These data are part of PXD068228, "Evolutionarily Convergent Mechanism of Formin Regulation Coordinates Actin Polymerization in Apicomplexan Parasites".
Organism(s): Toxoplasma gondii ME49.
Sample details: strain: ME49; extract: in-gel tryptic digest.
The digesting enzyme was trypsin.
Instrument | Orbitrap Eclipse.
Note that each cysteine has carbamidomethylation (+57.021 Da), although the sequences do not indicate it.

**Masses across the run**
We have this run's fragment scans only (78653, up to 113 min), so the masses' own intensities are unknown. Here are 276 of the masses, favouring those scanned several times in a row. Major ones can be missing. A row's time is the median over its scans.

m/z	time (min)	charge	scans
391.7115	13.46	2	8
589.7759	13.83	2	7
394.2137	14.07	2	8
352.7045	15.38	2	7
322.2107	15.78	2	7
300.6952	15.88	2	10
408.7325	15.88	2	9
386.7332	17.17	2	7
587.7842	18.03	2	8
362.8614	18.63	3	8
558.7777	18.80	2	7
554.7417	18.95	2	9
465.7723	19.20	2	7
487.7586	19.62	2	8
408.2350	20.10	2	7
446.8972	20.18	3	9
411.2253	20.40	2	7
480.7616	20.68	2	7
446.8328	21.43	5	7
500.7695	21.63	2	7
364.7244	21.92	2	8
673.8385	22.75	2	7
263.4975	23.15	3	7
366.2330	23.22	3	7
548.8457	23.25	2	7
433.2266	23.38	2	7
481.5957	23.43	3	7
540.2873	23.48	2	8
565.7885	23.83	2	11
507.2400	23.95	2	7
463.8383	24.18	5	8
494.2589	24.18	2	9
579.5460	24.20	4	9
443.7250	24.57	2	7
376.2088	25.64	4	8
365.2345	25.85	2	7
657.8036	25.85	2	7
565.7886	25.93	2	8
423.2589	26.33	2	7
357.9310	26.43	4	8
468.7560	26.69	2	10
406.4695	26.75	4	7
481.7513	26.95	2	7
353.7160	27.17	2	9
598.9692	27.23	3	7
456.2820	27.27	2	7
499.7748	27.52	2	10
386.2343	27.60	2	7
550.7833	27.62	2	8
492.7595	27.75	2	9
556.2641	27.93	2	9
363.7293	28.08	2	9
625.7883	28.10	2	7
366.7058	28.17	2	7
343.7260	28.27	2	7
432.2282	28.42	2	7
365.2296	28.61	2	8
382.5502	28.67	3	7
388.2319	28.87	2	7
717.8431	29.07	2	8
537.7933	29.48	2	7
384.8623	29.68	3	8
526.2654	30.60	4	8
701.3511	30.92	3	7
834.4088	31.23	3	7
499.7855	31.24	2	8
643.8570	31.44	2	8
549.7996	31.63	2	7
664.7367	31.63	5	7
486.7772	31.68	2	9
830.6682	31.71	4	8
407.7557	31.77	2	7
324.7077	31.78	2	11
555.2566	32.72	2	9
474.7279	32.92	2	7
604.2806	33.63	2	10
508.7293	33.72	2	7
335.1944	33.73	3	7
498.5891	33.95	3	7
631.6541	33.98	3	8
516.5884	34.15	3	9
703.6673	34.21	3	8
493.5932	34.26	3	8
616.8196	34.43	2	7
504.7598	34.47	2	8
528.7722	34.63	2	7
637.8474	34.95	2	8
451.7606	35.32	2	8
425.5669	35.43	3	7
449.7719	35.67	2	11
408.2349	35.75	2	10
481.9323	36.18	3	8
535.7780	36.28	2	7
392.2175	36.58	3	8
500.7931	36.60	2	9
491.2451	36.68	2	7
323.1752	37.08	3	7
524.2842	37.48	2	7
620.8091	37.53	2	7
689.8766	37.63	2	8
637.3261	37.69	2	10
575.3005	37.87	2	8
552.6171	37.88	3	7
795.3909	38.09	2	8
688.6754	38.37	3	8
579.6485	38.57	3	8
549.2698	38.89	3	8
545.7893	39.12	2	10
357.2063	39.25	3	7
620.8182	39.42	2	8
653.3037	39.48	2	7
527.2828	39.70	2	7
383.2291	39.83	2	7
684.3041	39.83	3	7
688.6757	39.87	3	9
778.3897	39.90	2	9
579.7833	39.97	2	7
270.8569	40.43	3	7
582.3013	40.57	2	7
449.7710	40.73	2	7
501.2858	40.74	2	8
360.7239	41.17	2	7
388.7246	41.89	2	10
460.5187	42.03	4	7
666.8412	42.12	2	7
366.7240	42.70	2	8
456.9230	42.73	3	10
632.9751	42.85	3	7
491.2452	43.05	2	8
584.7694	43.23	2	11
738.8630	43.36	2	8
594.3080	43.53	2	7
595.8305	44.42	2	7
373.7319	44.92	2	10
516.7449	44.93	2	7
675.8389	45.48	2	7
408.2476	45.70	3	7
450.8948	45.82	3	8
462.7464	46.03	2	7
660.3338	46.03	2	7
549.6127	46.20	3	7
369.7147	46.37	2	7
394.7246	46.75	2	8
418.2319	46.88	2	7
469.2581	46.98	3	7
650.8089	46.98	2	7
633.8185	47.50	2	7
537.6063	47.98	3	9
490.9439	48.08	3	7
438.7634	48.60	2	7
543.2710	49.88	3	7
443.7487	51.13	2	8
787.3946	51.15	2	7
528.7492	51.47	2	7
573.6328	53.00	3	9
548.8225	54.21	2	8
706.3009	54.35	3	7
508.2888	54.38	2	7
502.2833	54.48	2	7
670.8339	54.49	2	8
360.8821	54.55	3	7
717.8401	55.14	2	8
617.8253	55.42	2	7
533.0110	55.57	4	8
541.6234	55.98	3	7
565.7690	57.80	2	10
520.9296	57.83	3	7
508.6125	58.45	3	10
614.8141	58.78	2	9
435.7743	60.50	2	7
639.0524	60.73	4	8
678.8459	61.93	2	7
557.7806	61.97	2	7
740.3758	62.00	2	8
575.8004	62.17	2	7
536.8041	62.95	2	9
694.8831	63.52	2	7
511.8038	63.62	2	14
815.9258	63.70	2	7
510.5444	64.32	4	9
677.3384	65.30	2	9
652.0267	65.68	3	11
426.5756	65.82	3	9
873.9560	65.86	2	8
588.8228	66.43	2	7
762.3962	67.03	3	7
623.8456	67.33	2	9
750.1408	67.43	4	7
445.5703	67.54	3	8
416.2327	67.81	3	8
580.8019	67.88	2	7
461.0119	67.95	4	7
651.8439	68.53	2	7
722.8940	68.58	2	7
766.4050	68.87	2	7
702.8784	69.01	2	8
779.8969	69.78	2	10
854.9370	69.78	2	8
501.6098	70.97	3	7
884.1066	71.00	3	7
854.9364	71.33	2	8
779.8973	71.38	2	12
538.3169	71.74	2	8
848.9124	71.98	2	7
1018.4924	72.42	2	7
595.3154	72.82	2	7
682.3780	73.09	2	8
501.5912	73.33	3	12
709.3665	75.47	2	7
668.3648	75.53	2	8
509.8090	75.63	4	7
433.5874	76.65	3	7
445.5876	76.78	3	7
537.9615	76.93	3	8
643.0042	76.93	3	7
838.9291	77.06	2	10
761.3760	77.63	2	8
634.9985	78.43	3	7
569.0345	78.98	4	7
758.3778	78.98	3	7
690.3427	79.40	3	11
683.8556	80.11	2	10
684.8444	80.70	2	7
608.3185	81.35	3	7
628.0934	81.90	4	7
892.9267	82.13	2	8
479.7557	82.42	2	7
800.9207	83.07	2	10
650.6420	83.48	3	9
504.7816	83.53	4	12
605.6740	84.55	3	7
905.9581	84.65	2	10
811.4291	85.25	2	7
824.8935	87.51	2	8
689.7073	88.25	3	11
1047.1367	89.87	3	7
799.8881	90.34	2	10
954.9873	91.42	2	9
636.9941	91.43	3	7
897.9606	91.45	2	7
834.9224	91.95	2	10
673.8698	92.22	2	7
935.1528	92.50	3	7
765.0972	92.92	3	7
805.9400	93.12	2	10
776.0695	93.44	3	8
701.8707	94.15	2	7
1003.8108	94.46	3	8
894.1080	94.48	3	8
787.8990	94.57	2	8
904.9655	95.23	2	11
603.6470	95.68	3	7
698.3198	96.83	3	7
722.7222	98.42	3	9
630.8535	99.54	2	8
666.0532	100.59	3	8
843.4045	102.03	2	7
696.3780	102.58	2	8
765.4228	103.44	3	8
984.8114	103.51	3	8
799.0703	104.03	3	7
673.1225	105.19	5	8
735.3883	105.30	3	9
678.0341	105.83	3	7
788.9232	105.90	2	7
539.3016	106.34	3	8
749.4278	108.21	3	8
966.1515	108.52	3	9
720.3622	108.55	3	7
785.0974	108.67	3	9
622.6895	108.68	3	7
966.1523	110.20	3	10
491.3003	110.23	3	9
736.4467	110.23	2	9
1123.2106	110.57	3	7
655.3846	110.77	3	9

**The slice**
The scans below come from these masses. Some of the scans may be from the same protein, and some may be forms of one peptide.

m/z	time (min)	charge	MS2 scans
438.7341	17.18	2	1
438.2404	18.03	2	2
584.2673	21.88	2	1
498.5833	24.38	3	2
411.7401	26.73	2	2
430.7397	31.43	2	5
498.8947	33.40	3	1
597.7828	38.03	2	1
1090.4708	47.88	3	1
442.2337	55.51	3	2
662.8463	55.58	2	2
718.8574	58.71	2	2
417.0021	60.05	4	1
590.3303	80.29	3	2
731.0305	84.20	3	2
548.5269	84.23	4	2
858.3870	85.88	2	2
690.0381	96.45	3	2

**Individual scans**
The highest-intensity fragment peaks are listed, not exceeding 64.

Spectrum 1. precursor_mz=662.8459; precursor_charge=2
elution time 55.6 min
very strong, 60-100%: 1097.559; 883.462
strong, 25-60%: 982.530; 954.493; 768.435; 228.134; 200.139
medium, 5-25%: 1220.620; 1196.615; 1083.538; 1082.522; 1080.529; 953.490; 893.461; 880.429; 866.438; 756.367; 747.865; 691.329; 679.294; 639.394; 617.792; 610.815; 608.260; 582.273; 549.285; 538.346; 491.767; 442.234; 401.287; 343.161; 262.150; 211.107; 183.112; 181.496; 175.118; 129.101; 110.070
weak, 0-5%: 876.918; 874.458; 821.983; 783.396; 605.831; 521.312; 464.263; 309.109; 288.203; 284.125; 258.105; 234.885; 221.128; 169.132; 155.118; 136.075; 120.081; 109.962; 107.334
Top hit: NLDVDETHLLR
Confidence in the match: 99%
Source protein: Aquarius, putative (TGME49_314410, S8G2P7)
Assigned peaks: [(1097.559, "y9"), (883.462, "y7"), (200.139, "a2"), (982.530, "y8"), (228.134, "b2"), (768.435, "y6"), (639.394, "y5"), (343.161, "b3"), (175.118, "y1"), (442.234, "b4"), (401.287, "y3"), (538.346, "y4"), (549.285, "y9++"), (110.070, "imm. H"), (491.767, "y8++"), (211.107, "b2-NH3"), (866.438, "y7-NH3"), (1080.529, "y9-NH3"), (605.831, "y10++"), (288.203, "y2")]

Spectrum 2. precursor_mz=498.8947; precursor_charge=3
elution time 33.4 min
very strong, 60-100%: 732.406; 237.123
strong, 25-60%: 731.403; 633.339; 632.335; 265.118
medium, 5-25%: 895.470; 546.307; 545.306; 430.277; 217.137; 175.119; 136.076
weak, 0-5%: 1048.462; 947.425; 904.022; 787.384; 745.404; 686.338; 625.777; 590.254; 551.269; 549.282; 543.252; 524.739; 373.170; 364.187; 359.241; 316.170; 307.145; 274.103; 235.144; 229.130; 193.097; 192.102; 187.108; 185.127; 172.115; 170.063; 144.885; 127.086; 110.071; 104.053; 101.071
Top hit: MIAMTCTHAAMTR
Confidence in the match: 90%
Source protein: Aquarius, putative (TGME49_314410, S8G2P7)
Assigned peaks: [(217.137, "a2"), (175.119, "y1"), (787.384, "y7"), (686.338, "y6"), (549.282, "y5"), (524.739, "y9++"), (947.425, "y8"), (625.777, "y11++"), (1048.462, "y9"), (590.254, "y10++"), (110.071, "imm. H"), (316.170, "b3"), (104.053, "imm. M")]

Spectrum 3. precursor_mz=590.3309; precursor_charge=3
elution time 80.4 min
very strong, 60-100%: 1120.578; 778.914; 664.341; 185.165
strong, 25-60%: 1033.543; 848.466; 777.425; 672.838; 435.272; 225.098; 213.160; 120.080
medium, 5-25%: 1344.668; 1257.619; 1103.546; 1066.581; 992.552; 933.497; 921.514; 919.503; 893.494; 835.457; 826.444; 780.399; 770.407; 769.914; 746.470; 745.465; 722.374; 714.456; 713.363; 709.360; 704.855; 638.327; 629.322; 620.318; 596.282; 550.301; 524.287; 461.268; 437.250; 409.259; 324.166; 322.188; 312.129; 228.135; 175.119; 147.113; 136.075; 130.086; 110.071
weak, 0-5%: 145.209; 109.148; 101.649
Top hit: VLLVSHSNAALNDLFR
Confidence in the match: 99%
Source protein: Aquarius, putative (TGME49_314410, S8G2P7)
Assigned peaks: [(185.165, "a2"), (778.914, "y14++"), (1120.578, "y10"), (664.341, "y5"), (213.160, "b2"), (777.425, "y6"), (1033.543, "y9"), (848.466, "y7"), (120.080, "imm. F"), (672.838, "y12++"), (435.272, "y3"), (225.098, "SH internal"), (629.322, "y11++"), (835.457, "y15++"), (992.552, "b10"), (722.374, "y13++"), (919.503, "y8"), (770.407, "y14-NH3++"), (110.071, "imm. H"), (769.914, "y14-H2O++"), (1344.668, "y12"), (175.119, "y1"), (921.514, "b9"), (620.318, "y11-H2O++"), (550.301, "y4"), (1103.546, "y10-NH3"), (713.363, "y13-H2O++"), (312.129, "SHS internal"), (324.166, "y5-NH3++"), (826.444, "y15-H2O++"), (322.188, "y2"), (437.250, "LVSH internal"), (461.268, "b9++"), (228.135, "LN internal")]

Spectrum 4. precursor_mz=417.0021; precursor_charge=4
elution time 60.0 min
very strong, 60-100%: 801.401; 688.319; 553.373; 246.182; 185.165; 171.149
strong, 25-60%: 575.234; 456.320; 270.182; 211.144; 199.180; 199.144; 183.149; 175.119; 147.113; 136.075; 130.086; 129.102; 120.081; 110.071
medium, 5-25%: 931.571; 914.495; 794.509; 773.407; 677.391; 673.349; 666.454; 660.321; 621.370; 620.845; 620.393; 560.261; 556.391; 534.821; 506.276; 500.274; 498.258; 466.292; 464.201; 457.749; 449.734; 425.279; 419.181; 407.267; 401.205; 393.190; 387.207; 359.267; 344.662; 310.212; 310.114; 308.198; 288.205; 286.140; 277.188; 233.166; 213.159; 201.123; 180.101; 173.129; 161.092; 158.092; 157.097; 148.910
Top hit: VVLIGDHHQLPPIVK
Confidence in the match: 99%
Source protein: Aquarius, putative (TGME49_314410, S8G2P7)
Assigned peaks: [(171.149, "a2"), (553.373, "y5"), (246.182, "y2"), (456.320, "y4"), (129.102, "y1-H2O"), (147.113, "y1"), (199.144, "b2"), (110.071, "imm. H"), (130.086, "y1-NH3"), (620.845, "y11++"), (407.267, "PPIV internal"), (286.140, "IGD internal"), (308.198, "LPP internal"), (534.821, "y9++"), (310.114, "GDH internal"), (677.391, "y12++"), (359.267, "y3"), (466.292, "y8++"), (666.454, "y6"), (794.509, "y7"), (500.274, "b9++"), (277.188, "y5++"), (310.212, "PIV internal"), (931.571, "y8")]

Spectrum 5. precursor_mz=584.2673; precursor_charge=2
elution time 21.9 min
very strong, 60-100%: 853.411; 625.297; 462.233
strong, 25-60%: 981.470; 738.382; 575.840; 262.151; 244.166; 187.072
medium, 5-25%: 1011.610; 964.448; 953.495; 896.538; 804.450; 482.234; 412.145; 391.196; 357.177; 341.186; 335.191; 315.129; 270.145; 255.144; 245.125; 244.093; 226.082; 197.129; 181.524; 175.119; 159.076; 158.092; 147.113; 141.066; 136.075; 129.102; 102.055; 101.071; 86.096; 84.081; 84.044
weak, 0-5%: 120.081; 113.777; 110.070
Top hit: GEQDLYAESR
Confidence in the match: 99%
Source protein: Aquarius, putative (TGME49_314410, S8G2P7)
Assigned peaks: [(625.297, "y5"), (853.411, "y7"), (462.233, "y4"), (738.382, "y6"), (262.151, "y2"), (981.470, "y8"), (187.072, "b2"), (482.234, "y8-H2O++"), (159.076, "a2"), (244.093, "QD internal"), (136.075, "imm. Y"), (101.071, "imm. Q"), (964.448, "y8-NH3"), (391.196, "y3"), (175.119, "y1"), (84.044, "imm. E-H2O"), (315.129, "b3"), (86.096, "imm. L/I"), (158.092, "y1-NH3"), (412.145, "b4-H2O"), (245.125, "y2-NH3"), (357.177, "QDL internal"), (102.055, "imm. E")]

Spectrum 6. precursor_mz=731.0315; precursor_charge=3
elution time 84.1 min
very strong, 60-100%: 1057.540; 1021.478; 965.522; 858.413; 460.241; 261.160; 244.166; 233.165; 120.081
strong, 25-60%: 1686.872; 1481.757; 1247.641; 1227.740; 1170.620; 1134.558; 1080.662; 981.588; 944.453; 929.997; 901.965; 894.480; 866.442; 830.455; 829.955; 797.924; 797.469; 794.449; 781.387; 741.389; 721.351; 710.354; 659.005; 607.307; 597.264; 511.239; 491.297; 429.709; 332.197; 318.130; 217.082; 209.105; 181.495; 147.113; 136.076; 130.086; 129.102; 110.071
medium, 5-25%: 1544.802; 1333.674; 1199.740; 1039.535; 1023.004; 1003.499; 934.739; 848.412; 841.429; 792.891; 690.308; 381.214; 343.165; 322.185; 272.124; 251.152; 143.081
Top hit: TDTAAHLAYLLYHNFPSEK
Confidence in the match: 99%
Source protein: Aquarius, putative (TGME49_314410, S8G2P7)
Assigned peaks: [(120.081, "imm. F"), (858.413, "y7"), (460.241, "y4"), (1057.540, "b10"), (1021.478, "y8"), (136.076, "imm. Y"), (866.442, "b15++"), (1170.620, "b11"), (129.102, "y1-H2O"), (944.453, "b9"), (147.113, "y1"), (110.071, "imm. H"), (721.351, "y6"), (781.387, "b8"), (429.709, "y7++"), (130.086, "y1-NH3"), (901.965, "y15++"), (607.307, "y5"), (1134.558, "y9"), (217.082, "b2"), (209.105, "AH internal"), (597.264, "b6"), (318.130, "b3"), (797.924, "y13++"), (1481.757, "y12"), (710.354, "b7"), (741.389, "y12++"), (659.005, "y17+++"), (511.239, "y8++"), (1247.641, "y10"), (1039.535, "b10-H2O"), (1333.674, "b12"), (792.891, "b14++"), (143.081, "AA internal"), (1023.004, "b18++"), (251.152, "HL internal")]

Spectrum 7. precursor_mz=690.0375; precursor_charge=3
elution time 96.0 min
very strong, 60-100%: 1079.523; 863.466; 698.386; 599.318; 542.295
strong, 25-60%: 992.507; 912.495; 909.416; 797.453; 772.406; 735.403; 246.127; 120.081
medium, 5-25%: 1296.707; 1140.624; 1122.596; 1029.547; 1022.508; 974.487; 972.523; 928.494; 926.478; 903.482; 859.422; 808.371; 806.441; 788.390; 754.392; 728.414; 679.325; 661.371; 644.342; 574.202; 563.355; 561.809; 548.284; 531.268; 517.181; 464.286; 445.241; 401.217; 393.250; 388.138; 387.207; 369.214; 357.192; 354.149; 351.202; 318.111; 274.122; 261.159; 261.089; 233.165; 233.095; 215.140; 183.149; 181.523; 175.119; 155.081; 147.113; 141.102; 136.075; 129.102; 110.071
Top hit: CLLSGLQPGLTMVVGPPGSGK
Confidence in the match: 99%
Source protein: Aquarius, putative (TGME49_314410, S8G2P7)
Assigned peaks: [(599.318, "y7"), (542.295, "y6"), (698.386, "y8"), (772.406, "b7"), (797.453, "y9"), (246.127, "a2"), (351.202, "VGPP internal"), (1029.547, "y11"), (531.268, "b5"), (274.122, "b2"), (445.241, "y5"), (387.207, "b3"), (928.494, "y10"), (155.081, "PG internal"), (1296.707, "y14"), (644.342, "b6"), (129.102, "y1-H2O"), (369.214, "PGLT internal"), (147.113, "y1"), (754.392, "b7-H2O"), (1122.596, "b11-H2O"), (233.095, "TM internal"), (926.478, "b9"), (215.140, "LT internal"), (1140.624, "b11")]

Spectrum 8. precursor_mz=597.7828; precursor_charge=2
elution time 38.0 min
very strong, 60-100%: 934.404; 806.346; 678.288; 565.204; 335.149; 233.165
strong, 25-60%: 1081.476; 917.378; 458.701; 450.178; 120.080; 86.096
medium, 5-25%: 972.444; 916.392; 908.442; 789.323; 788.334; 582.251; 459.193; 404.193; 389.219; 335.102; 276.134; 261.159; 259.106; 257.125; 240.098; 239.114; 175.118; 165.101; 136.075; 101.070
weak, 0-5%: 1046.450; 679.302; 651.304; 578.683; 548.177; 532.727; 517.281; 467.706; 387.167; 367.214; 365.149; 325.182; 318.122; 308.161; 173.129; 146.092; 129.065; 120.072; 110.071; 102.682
Top hit: IFQQIDDCR
Confidence in the match: 99%
Source protein: Aquarius, putative (TGME49_314410, S8G2P7)
Assigned peaks: [(335.149, "y2"), (806.346, "y6"), (934.404, "y7"), (678.288, "y5"), (233.165, "a2"), (565.204, "y4"), (917.378, "y7-NH3"), (120.080, "imm. F"), (458.701, "y7-H2O++"), (86.096, "imm. L/I"), (450.178, "y3"), (1081.476, "y8"), (789.323, "y6-NH3"), (261.159, "b2"), (276.134, "FQ internal"), (101.070, "imm. Q"), (916.392, "y7-H2O"), (788.334, "y6-H2O"), (257.125, "QQ internal"), (389.219, "b3"), (175.118, "y1"), (459.193, "y7-NH3++"), (404.193, "FQQ internal"), (517.281, "b4"), (548.177, "y4-NH3"), (532.727, "y8-NH3++"), (467.706, "y7++"), (318.122, "y2-NH3")]

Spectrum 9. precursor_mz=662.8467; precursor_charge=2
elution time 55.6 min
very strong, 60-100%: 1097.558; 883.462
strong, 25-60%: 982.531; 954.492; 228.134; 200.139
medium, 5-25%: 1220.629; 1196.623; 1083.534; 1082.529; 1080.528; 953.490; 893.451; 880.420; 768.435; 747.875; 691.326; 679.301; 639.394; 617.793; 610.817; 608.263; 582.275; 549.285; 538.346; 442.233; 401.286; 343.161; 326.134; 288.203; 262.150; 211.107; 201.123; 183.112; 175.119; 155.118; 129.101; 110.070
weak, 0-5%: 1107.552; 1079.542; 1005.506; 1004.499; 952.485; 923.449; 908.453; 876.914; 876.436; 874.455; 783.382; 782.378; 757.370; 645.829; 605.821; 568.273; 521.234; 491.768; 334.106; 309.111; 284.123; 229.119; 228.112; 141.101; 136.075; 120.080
Same precursor as scan 1 and at about the same time. Shared peaks include scan 1's y5, y6, y7, y8, y8++, y9, y9++ and y10++.
Top hit: NLDVDETHLLR
Confidence in the match: 99%
Source protein: Aquarius, putative (TGME49_314410, S8G2P7)
Assigned peaks: [(1097.558, "y9"), (883.462, "y7"), (200.139, "a2"), (982.531, "y8"), (228.134, "b2"), (768.435, "y6"), (639.394, "y5"), (343.161, "b3"), (175.119, "y1"), (538.346, "y4"), (549.285, "y9++"), (288.203, "y2"), (442.233, "b4"), (401.286, "y3"), (110.070, "imm. H"), (211.107, "b2-NH3"), (1080.528, "y9-NH3"), (201.123, "LD-CO internal"), (326.134, "b3-NH3"), (491.768, "y8++"), (605.821, "y10++"), (1079.542, "y9-H2O"), (229.119, "LD internal")]

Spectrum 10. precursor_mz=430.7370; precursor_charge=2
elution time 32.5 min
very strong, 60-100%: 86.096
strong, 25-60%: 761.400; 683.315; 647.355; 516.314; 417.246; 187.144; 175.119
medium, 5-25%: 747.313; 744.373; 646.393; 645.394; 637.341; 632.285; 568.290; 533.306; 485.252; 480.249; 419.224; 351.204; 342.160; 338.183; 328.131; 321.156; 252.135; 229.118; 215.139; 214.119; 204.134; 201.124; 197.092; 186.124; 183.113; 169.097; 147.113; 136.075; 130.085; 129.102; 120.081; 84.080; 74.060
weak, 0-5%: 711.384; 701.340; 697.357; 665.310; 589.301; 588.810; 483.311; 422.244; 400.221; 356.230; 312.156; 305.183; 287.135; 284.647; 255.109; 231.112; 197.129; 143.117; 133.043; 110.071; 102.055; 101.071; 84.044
Top hit: VNMVLER
Confidence in the match: 99%
Source protein: Aquarius, putative (TGME49_314410, S8G2P7)
Assigned peaks: [(86.096, "imm. L/I"), (647.355, "y5"), (175.119, "y1"), (761.400, "y6"), (417.246, "y3"), (516.314, "y4"), (214.119, "b2"), (197.092, "b2-NH3"), (744.373, "y6-NH3"), (186.124, "a2"), (328.131, "b3-NH3"), (84.044, "imm. E-H2O"), (400.221, "y3-NH3"), (102.055, "imm. E"), (287.135, "y2-NH3")]

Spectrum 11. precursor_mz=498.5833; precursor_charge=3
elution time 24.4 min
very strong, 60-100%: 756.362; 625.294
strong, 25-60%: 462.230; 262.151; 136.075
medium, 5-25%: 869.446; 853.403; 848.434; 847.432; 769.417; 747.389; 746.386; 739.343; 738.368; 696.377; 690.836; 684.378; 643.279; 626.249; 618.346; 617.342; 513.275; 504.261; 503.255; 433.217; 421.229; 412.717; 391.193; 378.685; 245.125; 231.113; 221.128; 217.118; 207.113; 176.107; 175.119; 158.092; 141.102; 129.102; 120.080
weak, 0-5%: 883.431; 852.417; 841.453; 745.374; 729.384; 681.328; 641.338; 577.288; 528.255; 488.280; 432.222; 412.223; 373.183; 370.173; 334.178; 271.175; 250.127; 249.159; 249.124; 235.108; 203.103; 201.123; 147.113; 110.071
Relative to scan 5, the neutral mass is about 326.21 Da heavier. The peaks in common include scan 5's y1, y2, y3, y4, y5 and y7. Shifted by that mass: that scan's b2 to 513.275 (b5 here), b3 to 641.338 (b6 here).
Top hit: LGRGEQDLYAESR
Confidence in the match: 99%
Source protein: Aquarius, putative (TGME49_314410, S8G2P7)
Assigned peaks: [(756.362, "b7"), (625.294, "y5"), (462.230, "y4"), (136.075, "imm. Y"), (262.151, "y2"), (175.119, "y1"), (869.446, "b8"), (391.193, "y3"), (378.685, "b7++"), (158.092, "y1-NH3"), (739.343, "b7-NH3"), (207.113, "YA-CO internal"), (513.275, "b5"), (853.403, "y7"), (245.125, "y2-NH3"), (641.338, "b6"), (852.417, "b8-NH3"), (235.108, "YA internal"), (373.183, "y3-H2O"), (370.173, "b7-NH3++"), (841.453, "a8")]

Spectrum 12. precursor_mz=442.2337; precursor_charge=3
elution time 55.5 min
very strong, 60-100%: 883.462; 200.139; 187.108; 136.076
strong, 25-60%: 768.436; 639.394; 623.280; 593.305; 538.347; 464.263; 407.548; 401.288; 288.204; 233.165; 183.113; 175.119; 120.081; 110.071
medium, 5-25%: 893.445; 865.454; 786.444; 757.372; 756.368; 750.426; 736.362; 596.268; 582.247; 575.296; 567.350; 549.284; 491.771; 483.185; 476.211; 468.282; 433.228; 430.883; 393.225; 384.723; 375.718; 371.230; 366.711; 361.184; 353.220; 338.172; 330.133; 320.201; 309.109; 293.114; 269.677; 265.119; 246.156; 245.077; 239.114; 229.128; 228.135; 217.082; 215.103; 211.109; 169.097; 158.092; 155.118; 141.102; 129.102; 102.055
Same neutral mass as scan 9, in a different charge state and at about the same time. Shared peaks include scan 9's y2, y3, y4, y5, y6, y7, y8++ and y9++.
Top hit: NLDVDETHLLR
Confidence in the match: 99%
Source protein: Aquarius, putative (TGME49_314410, S8G2P7)
Assigned peaks: [(883.462, "y7"), (187.108, "DV-CO internal"), (200.139, "a2"), (401.288, "y3"), (175.119, "y1"), (639.394, "y5"), (538.347, "y4"), (768.436, "y6"), (288.204, "y2"), (110.071, "imm. H"), (320.201, "y5++"), (215.103, "DV internal"), (269.677, "y4++"), (375.718, "y6-H2O++"), (491.771, "y8++"), (245.077, "DE internal"), (549.284, "y9++"), (102.055, "imm. E"), (750.426, "y6-H2O"), (228.135, "b2"), (433.228, "y7-H2O++"), (158.092, "y1-NH3"), (865.454, "y7-H2O"), (330.133, "DVD internal"), (483.185, "DETH internal"), (384.723, "y6++"), (239.114, "TH internal"), (217.082, "DE-CO internal"), (211.109, "b2-NH3")]
Probable co-eluting peptide: KLEPVYEAFAR, charge 3, m/z 441.58; its peaks: y2 246.156, b3 371.230, y3 393.225, y4 464.263, b4 468.282, b5 567.350, y5 593.305, y6 756.368

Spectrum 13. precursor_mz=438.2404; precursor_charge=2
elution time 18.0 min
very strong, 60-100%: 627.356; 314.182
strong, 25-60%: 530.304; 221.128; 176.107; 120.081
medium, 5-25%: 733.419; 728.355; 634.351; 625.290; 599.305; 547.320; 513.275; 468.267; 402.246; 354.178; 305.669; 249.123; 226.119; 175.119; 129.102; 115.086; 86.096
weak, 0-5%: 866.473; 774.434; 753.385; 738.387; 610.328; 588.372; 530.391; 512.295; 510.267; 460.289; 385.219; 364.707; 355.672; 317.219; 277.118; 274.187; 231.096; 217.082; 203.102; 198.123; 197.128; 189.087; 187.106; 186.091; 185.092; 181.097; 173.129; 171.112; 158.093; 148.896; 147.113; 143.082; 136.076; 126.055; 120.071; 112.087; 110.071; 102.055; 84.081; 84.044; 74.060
Top hit: FTPQQVR
Confidence in the match: 99%
Source protein: Aquarius, putative (TGME49_314410, S8G2P7)
Assigned peaks: [(627.356, "y5"), (314.182, "y5++"), (120.081, "imm. F"), (221.128, "a2"), (530.304, "y4"), (249.123, "b2"), (175.119, "y1"), (402.246, "y3"), (305.669, "y5-NH3++"), (226.119, "PQ internal"), (513.275, "y4-NH3"), (354.178, "PQQ internal"), (274.187, "y2"), (610.328, "y5-NH3"), (74.060, "imm. T"), (158.093, "y1-NH3"), (385.219, "y3-NH3"), (84.044, "imm. Q-NH3"), (198.123, "PQ-CO internal"), (112.087, "imm. R-NH3"), (512.295, "y4-H2O"), (364.707, "y6++")]
Probable co-eluting peptide: AAVSSLATR, charge 2, m/z 438.25; its peaks: b2 143.082, y4 460.289, y5 547.320, y6 634.351, y7 733.419

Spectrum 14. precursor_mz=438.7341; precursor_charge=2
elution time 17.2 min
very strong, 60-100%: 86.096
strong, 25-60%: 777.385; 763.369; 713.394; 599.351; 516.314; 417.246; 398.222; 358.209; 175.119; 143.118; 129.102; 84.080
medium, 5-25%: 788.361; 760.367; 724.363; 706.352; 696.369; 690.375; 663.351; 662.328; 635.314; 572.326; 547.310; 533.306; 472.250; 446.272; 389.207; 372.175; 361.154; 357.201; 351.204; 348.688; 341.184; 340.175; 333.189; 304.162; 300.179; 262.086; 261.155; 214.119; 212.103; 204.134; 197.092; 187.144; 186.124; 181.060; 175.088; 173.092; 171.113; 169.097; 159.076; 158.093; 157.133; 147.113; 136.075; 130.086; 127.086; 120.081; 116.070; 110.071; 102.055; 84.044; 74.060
Against scan 10, this peptide measures about 15.99 Da heavier. Shared peaks include that scan's b2, y1, y3 and y4. Shifted by that mass: scan 10's y5 to 663.351.
Top hit: VNM[+15.9949]VLER
Confidence in the match: 99%
Source protein: Aquarius, putative (TGME49_314410, S8G2P7)
Assigned peaks: [(86.096, "imm. L/I"), (417.246, "y3"), (175.119, "y1"), (516.314, "y4"), (599.351, "y5-CH4SO"), (713.394, "y6-CH4SO"), (663.351, "y5"), (304.162, "y2"), (214.119, "b2"), (84.044, "imm. E-H2O"), (197.092, "b2-NH3"), (102.055, "imm. E"), (361.154, "b3"), (760.367, "y6-NH3"), (186.124, "a2"), (158.093, "y1-NH3")]

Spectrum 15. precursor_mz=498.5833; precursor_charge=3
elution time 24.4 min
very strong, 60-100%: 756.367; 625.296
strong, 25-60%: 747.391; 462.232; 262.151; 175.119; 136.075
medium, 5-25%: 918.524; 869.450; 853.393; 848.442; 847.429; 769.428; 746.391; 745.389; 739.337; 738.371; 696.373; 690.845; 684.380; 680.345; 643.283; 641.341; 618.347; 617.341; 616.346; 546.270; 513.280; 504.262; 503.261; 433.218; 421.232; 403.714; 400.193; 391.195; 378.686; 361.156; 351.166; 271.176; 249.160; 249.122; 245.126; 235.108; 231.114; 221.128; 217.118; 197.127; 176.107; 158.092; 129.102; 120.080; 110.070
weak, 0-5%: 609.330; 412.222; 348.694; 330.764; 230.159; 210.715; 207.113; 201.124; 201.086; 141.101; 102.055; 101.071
The same precursor as scan 11 and at about the same time. Shared peaks include that scan's b7, b7++, b8, y1, y2, y3, y4 and y5.
Top hit: LGRGEQDLYAESR
Confidence in the match: 99%
Source protein: Aquarius, putative (TGME49_314410, S8G2P7)
Assigned peaks: [(756.367, "b7"), (625.296, "y5"), (462.232, "y4"), (136.075, "imm. Y"), (175.119, "y1"), (262.151, "y2"), (869.450, "b8"), (378.686, "b7++"), (391.195, "y3"), (738.371, "y6"), (158.092, "y1-NH3"), (513.280, "b5"), (739.337, "b7-NH3"), (235.108, "YA internal"), (245.126, "y2-NH3"), (400.193, "GRGE internal"), (641.341, "b6"), (207.113, "YA-CO internal"), (201.086, "AE internal"), (101.071, "imm. Q"), (102.055, "imm. E")]

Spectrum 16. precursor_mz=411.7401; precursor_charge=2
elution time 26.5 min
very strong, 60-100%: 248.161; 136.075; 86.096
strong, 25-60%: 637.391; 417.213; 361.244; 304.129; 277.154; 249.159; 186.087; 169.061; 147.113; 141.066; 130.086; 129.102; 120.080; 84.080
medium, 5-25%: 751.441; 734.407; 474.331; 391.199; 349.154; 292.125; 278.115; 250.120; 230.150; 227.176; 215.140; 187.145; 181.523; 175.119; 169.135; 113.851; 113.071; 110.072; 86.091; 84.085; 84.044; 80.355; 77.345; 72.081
Top hit: ANYLITK
Confidence in the match: 99%
Source protein: Aquarius, putative (TGME49_314410, S8G2P7)
Assigned peaks: [(86.096, "imm. L/I"), (248.161, "y2"), (136.075, "imm. Y"), (129.102, "y1-H2O"), (147.113, "y1"), (186.087, "b2"), (361.244, "y3"), (84.080, "imm. K-NH3"), (169.061, "b2-NH3"), (130.086, "y1-NH3"), (277.154, "YL internal"), (637.391, "y5"), (249.159, "YL-CO internal"), (391.199, "NYL internal"), (474.331, "y4"), (230.150, "y2-H2O"), (215.140, "IT internal"), (734.407, "y6-NH3"), (278.115, "NY internal"), (250.120, "NY-CO internal"), (187.145, "IT-CO internal"), (751.441, "y6"), (227.176, "LI internal"), (349.154, "b3")]

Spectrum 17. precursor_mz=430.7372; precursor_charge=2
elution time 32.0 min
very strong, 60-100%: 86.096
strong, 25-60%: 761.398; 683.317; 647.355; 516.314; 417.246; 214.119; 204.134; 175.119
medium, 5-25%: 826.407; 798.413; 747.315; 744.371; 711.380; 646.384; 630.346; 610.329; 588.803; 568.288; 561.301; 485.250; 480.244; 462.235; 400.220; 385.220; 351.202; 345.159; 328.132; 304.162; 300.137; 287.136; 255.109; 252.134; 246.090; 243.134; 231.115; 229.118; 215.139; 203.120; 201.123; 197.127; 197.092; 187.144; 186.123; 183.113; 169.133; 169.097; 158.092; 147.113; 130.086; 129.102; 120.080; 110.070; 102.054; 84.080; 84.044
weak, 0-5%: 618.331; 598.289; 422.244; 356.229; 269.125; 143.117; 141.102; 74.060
The same precursor as scan 10 and at about the same time. Recurring here: that scan's b2, y1, y3, y4, y5 and y6.
Top hit: VNMVLER
Confidence in the match: 99%
Source protein: Aquarius, putative (TGME49_314410, S8G2P7)
Assigned peaks: [(86.096, "imm. L/I"), (647.355, "y5"), (175.119, "y1"), (417.246, "y3"), (761.398, "y6"), (516.314, "y4"), (214.119, "b2"), (744.371, "y6-NH3"), (186.123, "a2"), (197.092, "b2-NH3"), (328.132, "b3-NH3"), (231.115, "MV internal"), (400.220, "y3-NH3"), (304.162, "y2"), (203.120, "MV-CO internal"), (345.159, "b3"), (287.136, "y2-NH3"), (84.044, "imm. E-H2O"), (158.092, "y1-NH3"), (246.090, "NM internal"), (215.139, "LE-CO internal"), (102.054, "imm. E"), (243.134, "LE internal")]

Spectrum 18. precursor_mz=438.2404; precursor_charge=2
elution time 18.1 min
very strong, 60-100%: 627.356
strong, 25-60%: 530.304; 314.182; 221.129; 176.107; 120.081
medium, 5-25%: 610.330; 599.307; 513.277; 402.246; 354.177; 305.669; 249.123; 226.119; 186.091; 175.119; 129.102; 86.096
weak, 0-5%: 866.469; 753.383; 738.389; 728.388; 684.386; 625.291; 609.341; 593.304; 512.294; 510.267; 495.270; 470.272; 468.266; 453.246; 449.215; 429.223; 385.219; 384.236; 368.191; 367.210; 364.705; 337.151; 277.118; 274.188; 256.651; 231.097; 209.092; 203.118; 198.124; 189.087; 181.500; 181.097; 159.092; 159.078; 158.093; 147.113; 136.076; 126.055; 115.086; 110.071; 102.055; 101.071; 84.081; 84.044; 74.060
The same precursor as scan 13 and at about the same time. Recurring here: that scan's b2, y1, y2, y3, y4, y5, y5++ and y6++.
Top hit: FTPQQVR
Confidence in the match: 99%
Source protein: Aquarius, putative (TGME49_314410, S8G2P7)
Assigned peaks: [(627.356, "y5"), (314.182, "y5++"), (120.081, "imm. F"), (221.129, "a2"), (530.304, "y4"), (402.246, "y3"), (175.119, "y1"), (305.669, "y5-NH3++"), (249.123, "b2"), (226.119, "PQ internal"), (513.277, "y4-NH3"), (354.177, "PQQ internal"), (610.330, "y5-NH3"), (158.093, "y1-NH3"), (274.188, "y2"), (453.246, "PQQV internal"), (198.124, "PQ-CO internal"), (385.219, "y3-NH3"), (512.294, "y4-H2O"), (84.044, "imm. Q-NH3"), (101.071, "imm. Q"), (74.060, "imm. T"), (364.705, "y6++"), (384.236, "y3-H2O")]

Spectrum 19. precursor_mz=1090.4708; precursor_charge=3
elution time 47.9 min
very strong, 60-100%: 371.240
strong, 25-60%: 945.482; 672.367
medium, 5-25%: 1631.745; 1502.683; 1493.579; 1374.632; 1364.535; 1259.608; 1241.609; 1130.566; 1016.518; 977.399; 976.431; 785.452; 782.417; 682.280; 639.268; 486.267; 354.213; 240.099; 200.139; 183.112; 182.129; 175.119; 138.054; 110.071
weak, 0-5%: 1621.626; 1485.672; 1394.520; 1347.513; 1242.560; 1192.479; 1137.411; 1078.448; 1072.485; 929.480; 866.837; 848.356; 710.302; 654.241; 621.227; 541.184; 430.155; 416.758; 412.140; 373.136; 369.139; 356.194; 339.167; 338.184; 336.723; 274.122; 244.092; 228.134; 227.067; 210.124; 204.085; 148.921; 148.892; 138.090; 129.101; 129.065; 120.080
Top hit: QVQGEDAHETNGDEQEQDENACISVDPVR
Confidence in the match: 99%
Source protein: Aquarius, putative (TGME49_314410, S8G2P7)
Assigned peaks: [(371.240, "y3"), (672.367, "y6"), (945.482, "y8"), (1130.566, "y10"), (1016.518, "y9"), (1374.632, "y12"), (200.139, "a2"), (1259.608, "y11"), (175.119, "y1"), (785.452, "y7"), (1364.535, "b13-NH3"), (1502.683, "y13"), (639.268, "b6-H2O"), (486.267, "y4"), (977.399, "b9-NH3"), (110.071, "imm. H"), (354.213, "y3-NH3"), (1493.579, "b14-NH3"), (1631.745, "y14"), (682.280, "b13-H2O++"), (339.167, "b3-NH3"), (1485.672, "y13-NH3"), (228.134, "b2"), (1192.479, "b11-NH3"), (1621.626, "b15-NH3"), (848.356, "b8-NH3"), (210.124, "b2-H2O"), (1078.448, "b10-NH3"), (430.155, "QGED internal"), (338.184, "b3-H2O"), (373.136, "DEQ internal"), (244.092, "QD internal"), (274.122, "CI internal"), (356.194, "b3")]

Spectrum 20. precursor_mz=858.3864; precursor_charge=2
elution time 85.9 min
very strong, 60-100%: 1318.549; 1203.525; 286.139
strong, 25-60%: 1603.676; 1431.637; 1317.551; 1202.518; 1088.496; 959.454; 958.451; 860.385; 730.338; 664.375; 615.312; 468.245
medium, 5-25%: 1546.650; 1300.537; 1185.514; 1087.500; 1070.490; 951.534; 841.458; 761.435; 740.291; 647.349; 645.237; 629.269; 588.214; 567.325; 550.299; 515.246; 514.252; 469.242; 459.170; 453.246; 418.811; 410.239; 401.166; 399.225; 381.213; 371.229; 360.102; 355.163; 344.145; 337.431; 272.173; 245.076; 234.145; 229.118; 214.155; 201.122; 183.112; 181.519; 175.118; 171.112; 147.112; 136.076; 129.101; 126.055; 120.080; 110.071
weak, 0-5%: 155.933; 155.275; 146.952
Top hit: IGDLDDEVEDFSFSK
Confidence in the match: 99%
Source protein: Aquarius, putative (TGME49_314410, S8G2P7)
Assigned peaks: [(286.139, "b3"), (959.454, "y8 isotope"), (958.451, "y8"), (468.245, "y4"), (615.312, "y5"), (730.338, "y6"), (1202.518, "y10"), (1317.551, "y11"), (381.213, "y3"), (371.229, "a4"), (234.145, "y2"), (344.145, "DLD internal"), (120.080, "imm. F"), (1087.500, "y9"), (401.166, "GDLD internal"), (360.102, "DDE internal"), (171.112, "b2"), (459.170, "DLDD internal"), (129.101, "y1-H2O"), (1300.537, "y11-NH3"), (514.252, "b5"), (399.225, "b4"), (147.112, "y1"), (629.269, "b6")]

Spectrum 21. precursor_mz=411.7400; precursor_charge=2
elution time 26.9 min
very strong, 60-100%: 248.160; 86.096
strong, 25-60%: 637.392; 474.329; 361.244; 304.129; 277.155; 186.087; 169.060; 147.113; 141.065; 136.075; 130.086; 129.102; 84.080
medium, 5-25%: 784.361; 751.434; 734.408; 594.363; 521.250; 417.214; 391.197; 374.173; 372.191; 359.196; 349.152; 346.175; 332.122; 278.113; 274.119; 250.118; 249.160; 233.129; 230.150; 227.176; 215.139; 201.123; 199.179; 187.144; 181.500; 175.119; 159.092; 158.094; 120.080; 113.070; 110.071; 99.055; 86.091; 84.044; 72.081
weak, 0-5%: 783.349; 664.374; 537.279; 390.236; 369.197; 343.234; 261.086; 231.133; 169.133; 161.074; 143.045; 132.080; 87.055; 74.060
The same precursor as scan 16 and at about the same time. Recurring here: that scan's b2, b3, y1, y2, y3, y4, y5 and y6.
Top hit: ANYLITK
Confidence in the match: 99%
Source protein: Aquarius, putative (TGME49_314410, S8G2P7)
Assigned peaks: [(248.160, "y2"), (86.096, "imm. L/I"), (361.244, "y3"), (136.075, "imm. Y"), (147.113, "y1"), (186.087, "b2"), (129.102, "y1-H2O"), (637.392, "y5"), (169.060, "b2-NH3"), (277.155, "YL internal"), (474.329, "y4"), (84.080, "imm. K-NH3"), (130.086, "y1-NH3"), (249.160, "YL-CO internal"), (391.197, "NYL internal"), (751.434, "y6"), (230.150, "y2-H2O"), (734.408, "y6-NH3"), (187.144, "IT-CO internal"), (215.139, "IT internal"), (278.113, "NY internal"), (349.152, "b3"), (250.118, "NY-CO internal"), (199.179, "LI-CO internal"), (227.176, "LI internal"), (158.094, "a2"), (332.122, "b3-NH3"), (343.234, "y3-H2O"), (390.236, "YLI internal"), (231.133, "y2-NH3"), (74.060, "imm. T"), (87.055, "imm. N")]

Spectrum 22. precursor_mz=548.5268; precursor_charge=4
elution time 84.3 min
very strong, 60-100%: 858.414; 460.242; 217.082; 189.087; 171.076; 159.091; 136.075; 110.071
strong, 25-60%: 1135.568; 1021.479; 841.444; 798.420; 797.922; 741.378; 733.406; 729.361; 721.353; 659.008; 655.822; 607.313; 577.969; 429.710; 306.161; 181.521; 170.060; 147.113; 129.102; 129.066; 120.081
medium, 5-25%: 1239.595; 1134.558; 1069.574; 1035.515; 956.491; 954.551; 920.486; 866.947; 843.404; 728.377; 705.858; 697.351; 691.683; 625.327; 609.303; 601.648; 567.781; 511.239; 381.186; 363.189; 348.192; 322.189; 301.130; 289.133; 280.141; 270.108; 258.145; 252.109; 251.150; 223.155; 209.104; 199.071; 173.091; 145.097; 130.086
The same neutral mass as scan 6, at another charge and at about the same time. Recurring here: scan 6's y7, y7++, y8, y8++, y9, y12++, y13++ and y17+++.
Top hit: TDTAAHLAYLLYHNFPSEK
Confidence in the match: 99%
Source protein: Aquarius, putative (TGME49_314410, S8G2P7)
Assigned peaks: [(110.071, "imm. H"), (460.242, "y4"), (858.414, "y7"), (136.075, "imm. Y"), (217.082, "b2"), (189.087, "a2"), (1021.479, "y8"), (721.353, "y6"), (429.710, "y7++"), (129.102, "y1-H2O"), (147.113, "y1"), (120.081, "imm. F"), (607.313, "y5"), (577.969, "y14+++"), (798.420, "y13++ isotope"), (659.008, "y17+++"), (797.922, "y13++"), (741.378, "y12++"), (1135.568, "y9 isotope"), (697.351, "y18+++"), (1134.558, "y9"), (130.086, "y1-NH3"), (511.239, "y8++"), (199.071, "b2-H2O"), (348.192, "LAY internal"), (705.858, "y11++"), (625.327, "y16+++"), (173.091, "y3-H2O++"), (280.141, "AAH internal"), (209.104, "AH internal"), (251.150, "HL internal"), (322.189, "AHL internal"), (252.109, "HN internal"), (223.155, "HL-CO internal"), (363.189, "y3"), (381.186, "TAAH internal"), (601.648, "y15+++"), (258.145, "y2-H2O"), (301.130, "YH internal"), (567.781, "y9++")]

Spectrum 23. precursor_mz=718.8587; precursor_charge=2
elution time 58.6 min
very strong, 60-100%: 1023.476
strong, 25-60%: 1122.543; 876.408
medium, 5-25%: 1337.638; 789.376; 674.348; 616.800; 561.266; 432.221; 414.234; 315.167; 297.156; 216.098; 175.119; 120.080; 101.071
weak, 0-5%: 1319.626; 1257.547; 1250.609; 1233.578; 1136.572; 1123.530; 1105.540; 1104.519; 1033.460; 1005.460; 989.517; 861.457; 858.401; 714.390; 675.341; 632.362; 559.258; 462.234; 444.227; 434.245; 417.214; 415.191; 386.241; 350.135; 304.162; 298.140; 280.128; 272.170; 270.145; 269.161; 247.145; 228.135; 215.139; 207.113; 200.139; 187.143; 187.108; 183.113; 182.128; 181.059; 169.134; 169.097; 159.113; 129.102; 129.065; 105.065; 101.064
Top hit: VSQVFSDLEQER
Confidence in the match: 90%
Source protein: Aquarius, putative (TGME49_314410, S8G2P7)
Assigned peaks: [(1023.476, "y8"), (876.408, "y7"), (1122.543, "y9"), (674.348, "y5"), (315.167, "b3"), (297.156, "b3-H2O"), (101.071, "imm. Q"), (789.376, "y6"), (216.098, "SQ internal"), (616.800, "y10-H2O++"), (561.266, "y4"), (432.221, "y3"), (175.119, "y1"), (1337.638, "y11"), (120.080, "imm. F"), (414.234, "b4"), (1250.609, "y10"), (200.139, "QV-CO internal"), (1233.578, "y10-NH3"), (1005.460, "y8-H2O"), (187.108, "b2"), (228.135, "QV internal"), (304.162, "y2"), (169.097, "b2-H2O"), (386.241, "a4"), (247.145, "VF internal"), (159.113, "a2"), (858.401, "y7-H2O"), (462.234, "SQVF internal"), (350.135, "FSD internal"), (1319.626, "y11-H2O"), (298.140, "b3-NH3"), (415.191, "y3-NH3")]

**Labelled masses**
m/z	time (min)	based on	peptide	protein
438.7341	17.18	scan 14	VNM[+15.9949]VLER	Aquarius, putative (S8G2P7)
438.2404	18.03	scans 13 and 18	FTPQQVR	Aquarius, putative (S8G2P7)
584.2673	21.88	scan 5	GEQDLYAESR	Aquarius, putative (S8G2P7)
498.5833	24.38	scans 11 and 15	LGRGEQDLYAESR	Aquarius, putative (S8G2P7)
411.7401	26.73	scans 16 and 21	ANYLITK	Aquarius, putative (S8G2P7)
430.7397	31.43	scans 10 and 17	VNMVLER	Aquarius, putative (S8G2P7)
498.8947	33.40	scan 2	MIAMTCTHAAMTR	Aquarius, putative (S8G2P7)
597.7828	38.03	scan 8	IFQQIDDCR	Aquarius, putative (S8G2P7)
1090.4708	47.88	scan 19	QVQGEDAHETNGDEQEQDENACISVDPVR	Aquarius, putative (S8G2P7)
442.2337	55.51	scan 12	NLDVDETHLLR	Aquarius, putative (S8G2P7)
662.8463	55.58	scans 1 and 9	NLDVDETHLLR	Aquarius, putative (S8G2P7)
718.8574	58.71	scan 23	VSQVFSDLEQER	Aquarius, putative (S8G2P7)
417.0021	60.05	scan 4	VVLIGDHHQLPPIVK	Aquarius, putative (S8G2P7)
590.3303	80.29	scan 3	VLLVSHSNAALNDLFR	Aquarius, putative (S8G2P7)
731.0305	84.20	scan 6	TDTAAHLAYLLYHNFPSEK	Aquarius, putative (S8G2P7)
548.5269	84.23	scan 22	TDTAAHLAYLLYHNFPSEK	Aquarius, putative (S8G2P7)
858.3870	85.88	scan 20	IGDLDDEVEDFSFSK	Aquarius, putative (S8G2P7)
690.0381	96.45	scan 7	CLLSGLQPGLTMVVGPPGSGK	Aquarius, putative (S8G2P7)

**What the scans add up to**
- Scans 1, 2, 3, 4, 5, 6, 7, 8, 9, 10, 11, 12, 13, 14, 15, 16, 17, 18, 19, 20, 21, 22 and 23: 15 peptides of Aquarius, putative (TGME49_314410, S8G2P7). These scans cover residues 1193-1255, 1259-1282, 1289-1303, 1307-1313, 1400-1411, 1424-1452, 1501-1509, 1521-1527, 1531-1543 and 1589-1603 of its 2250 residues.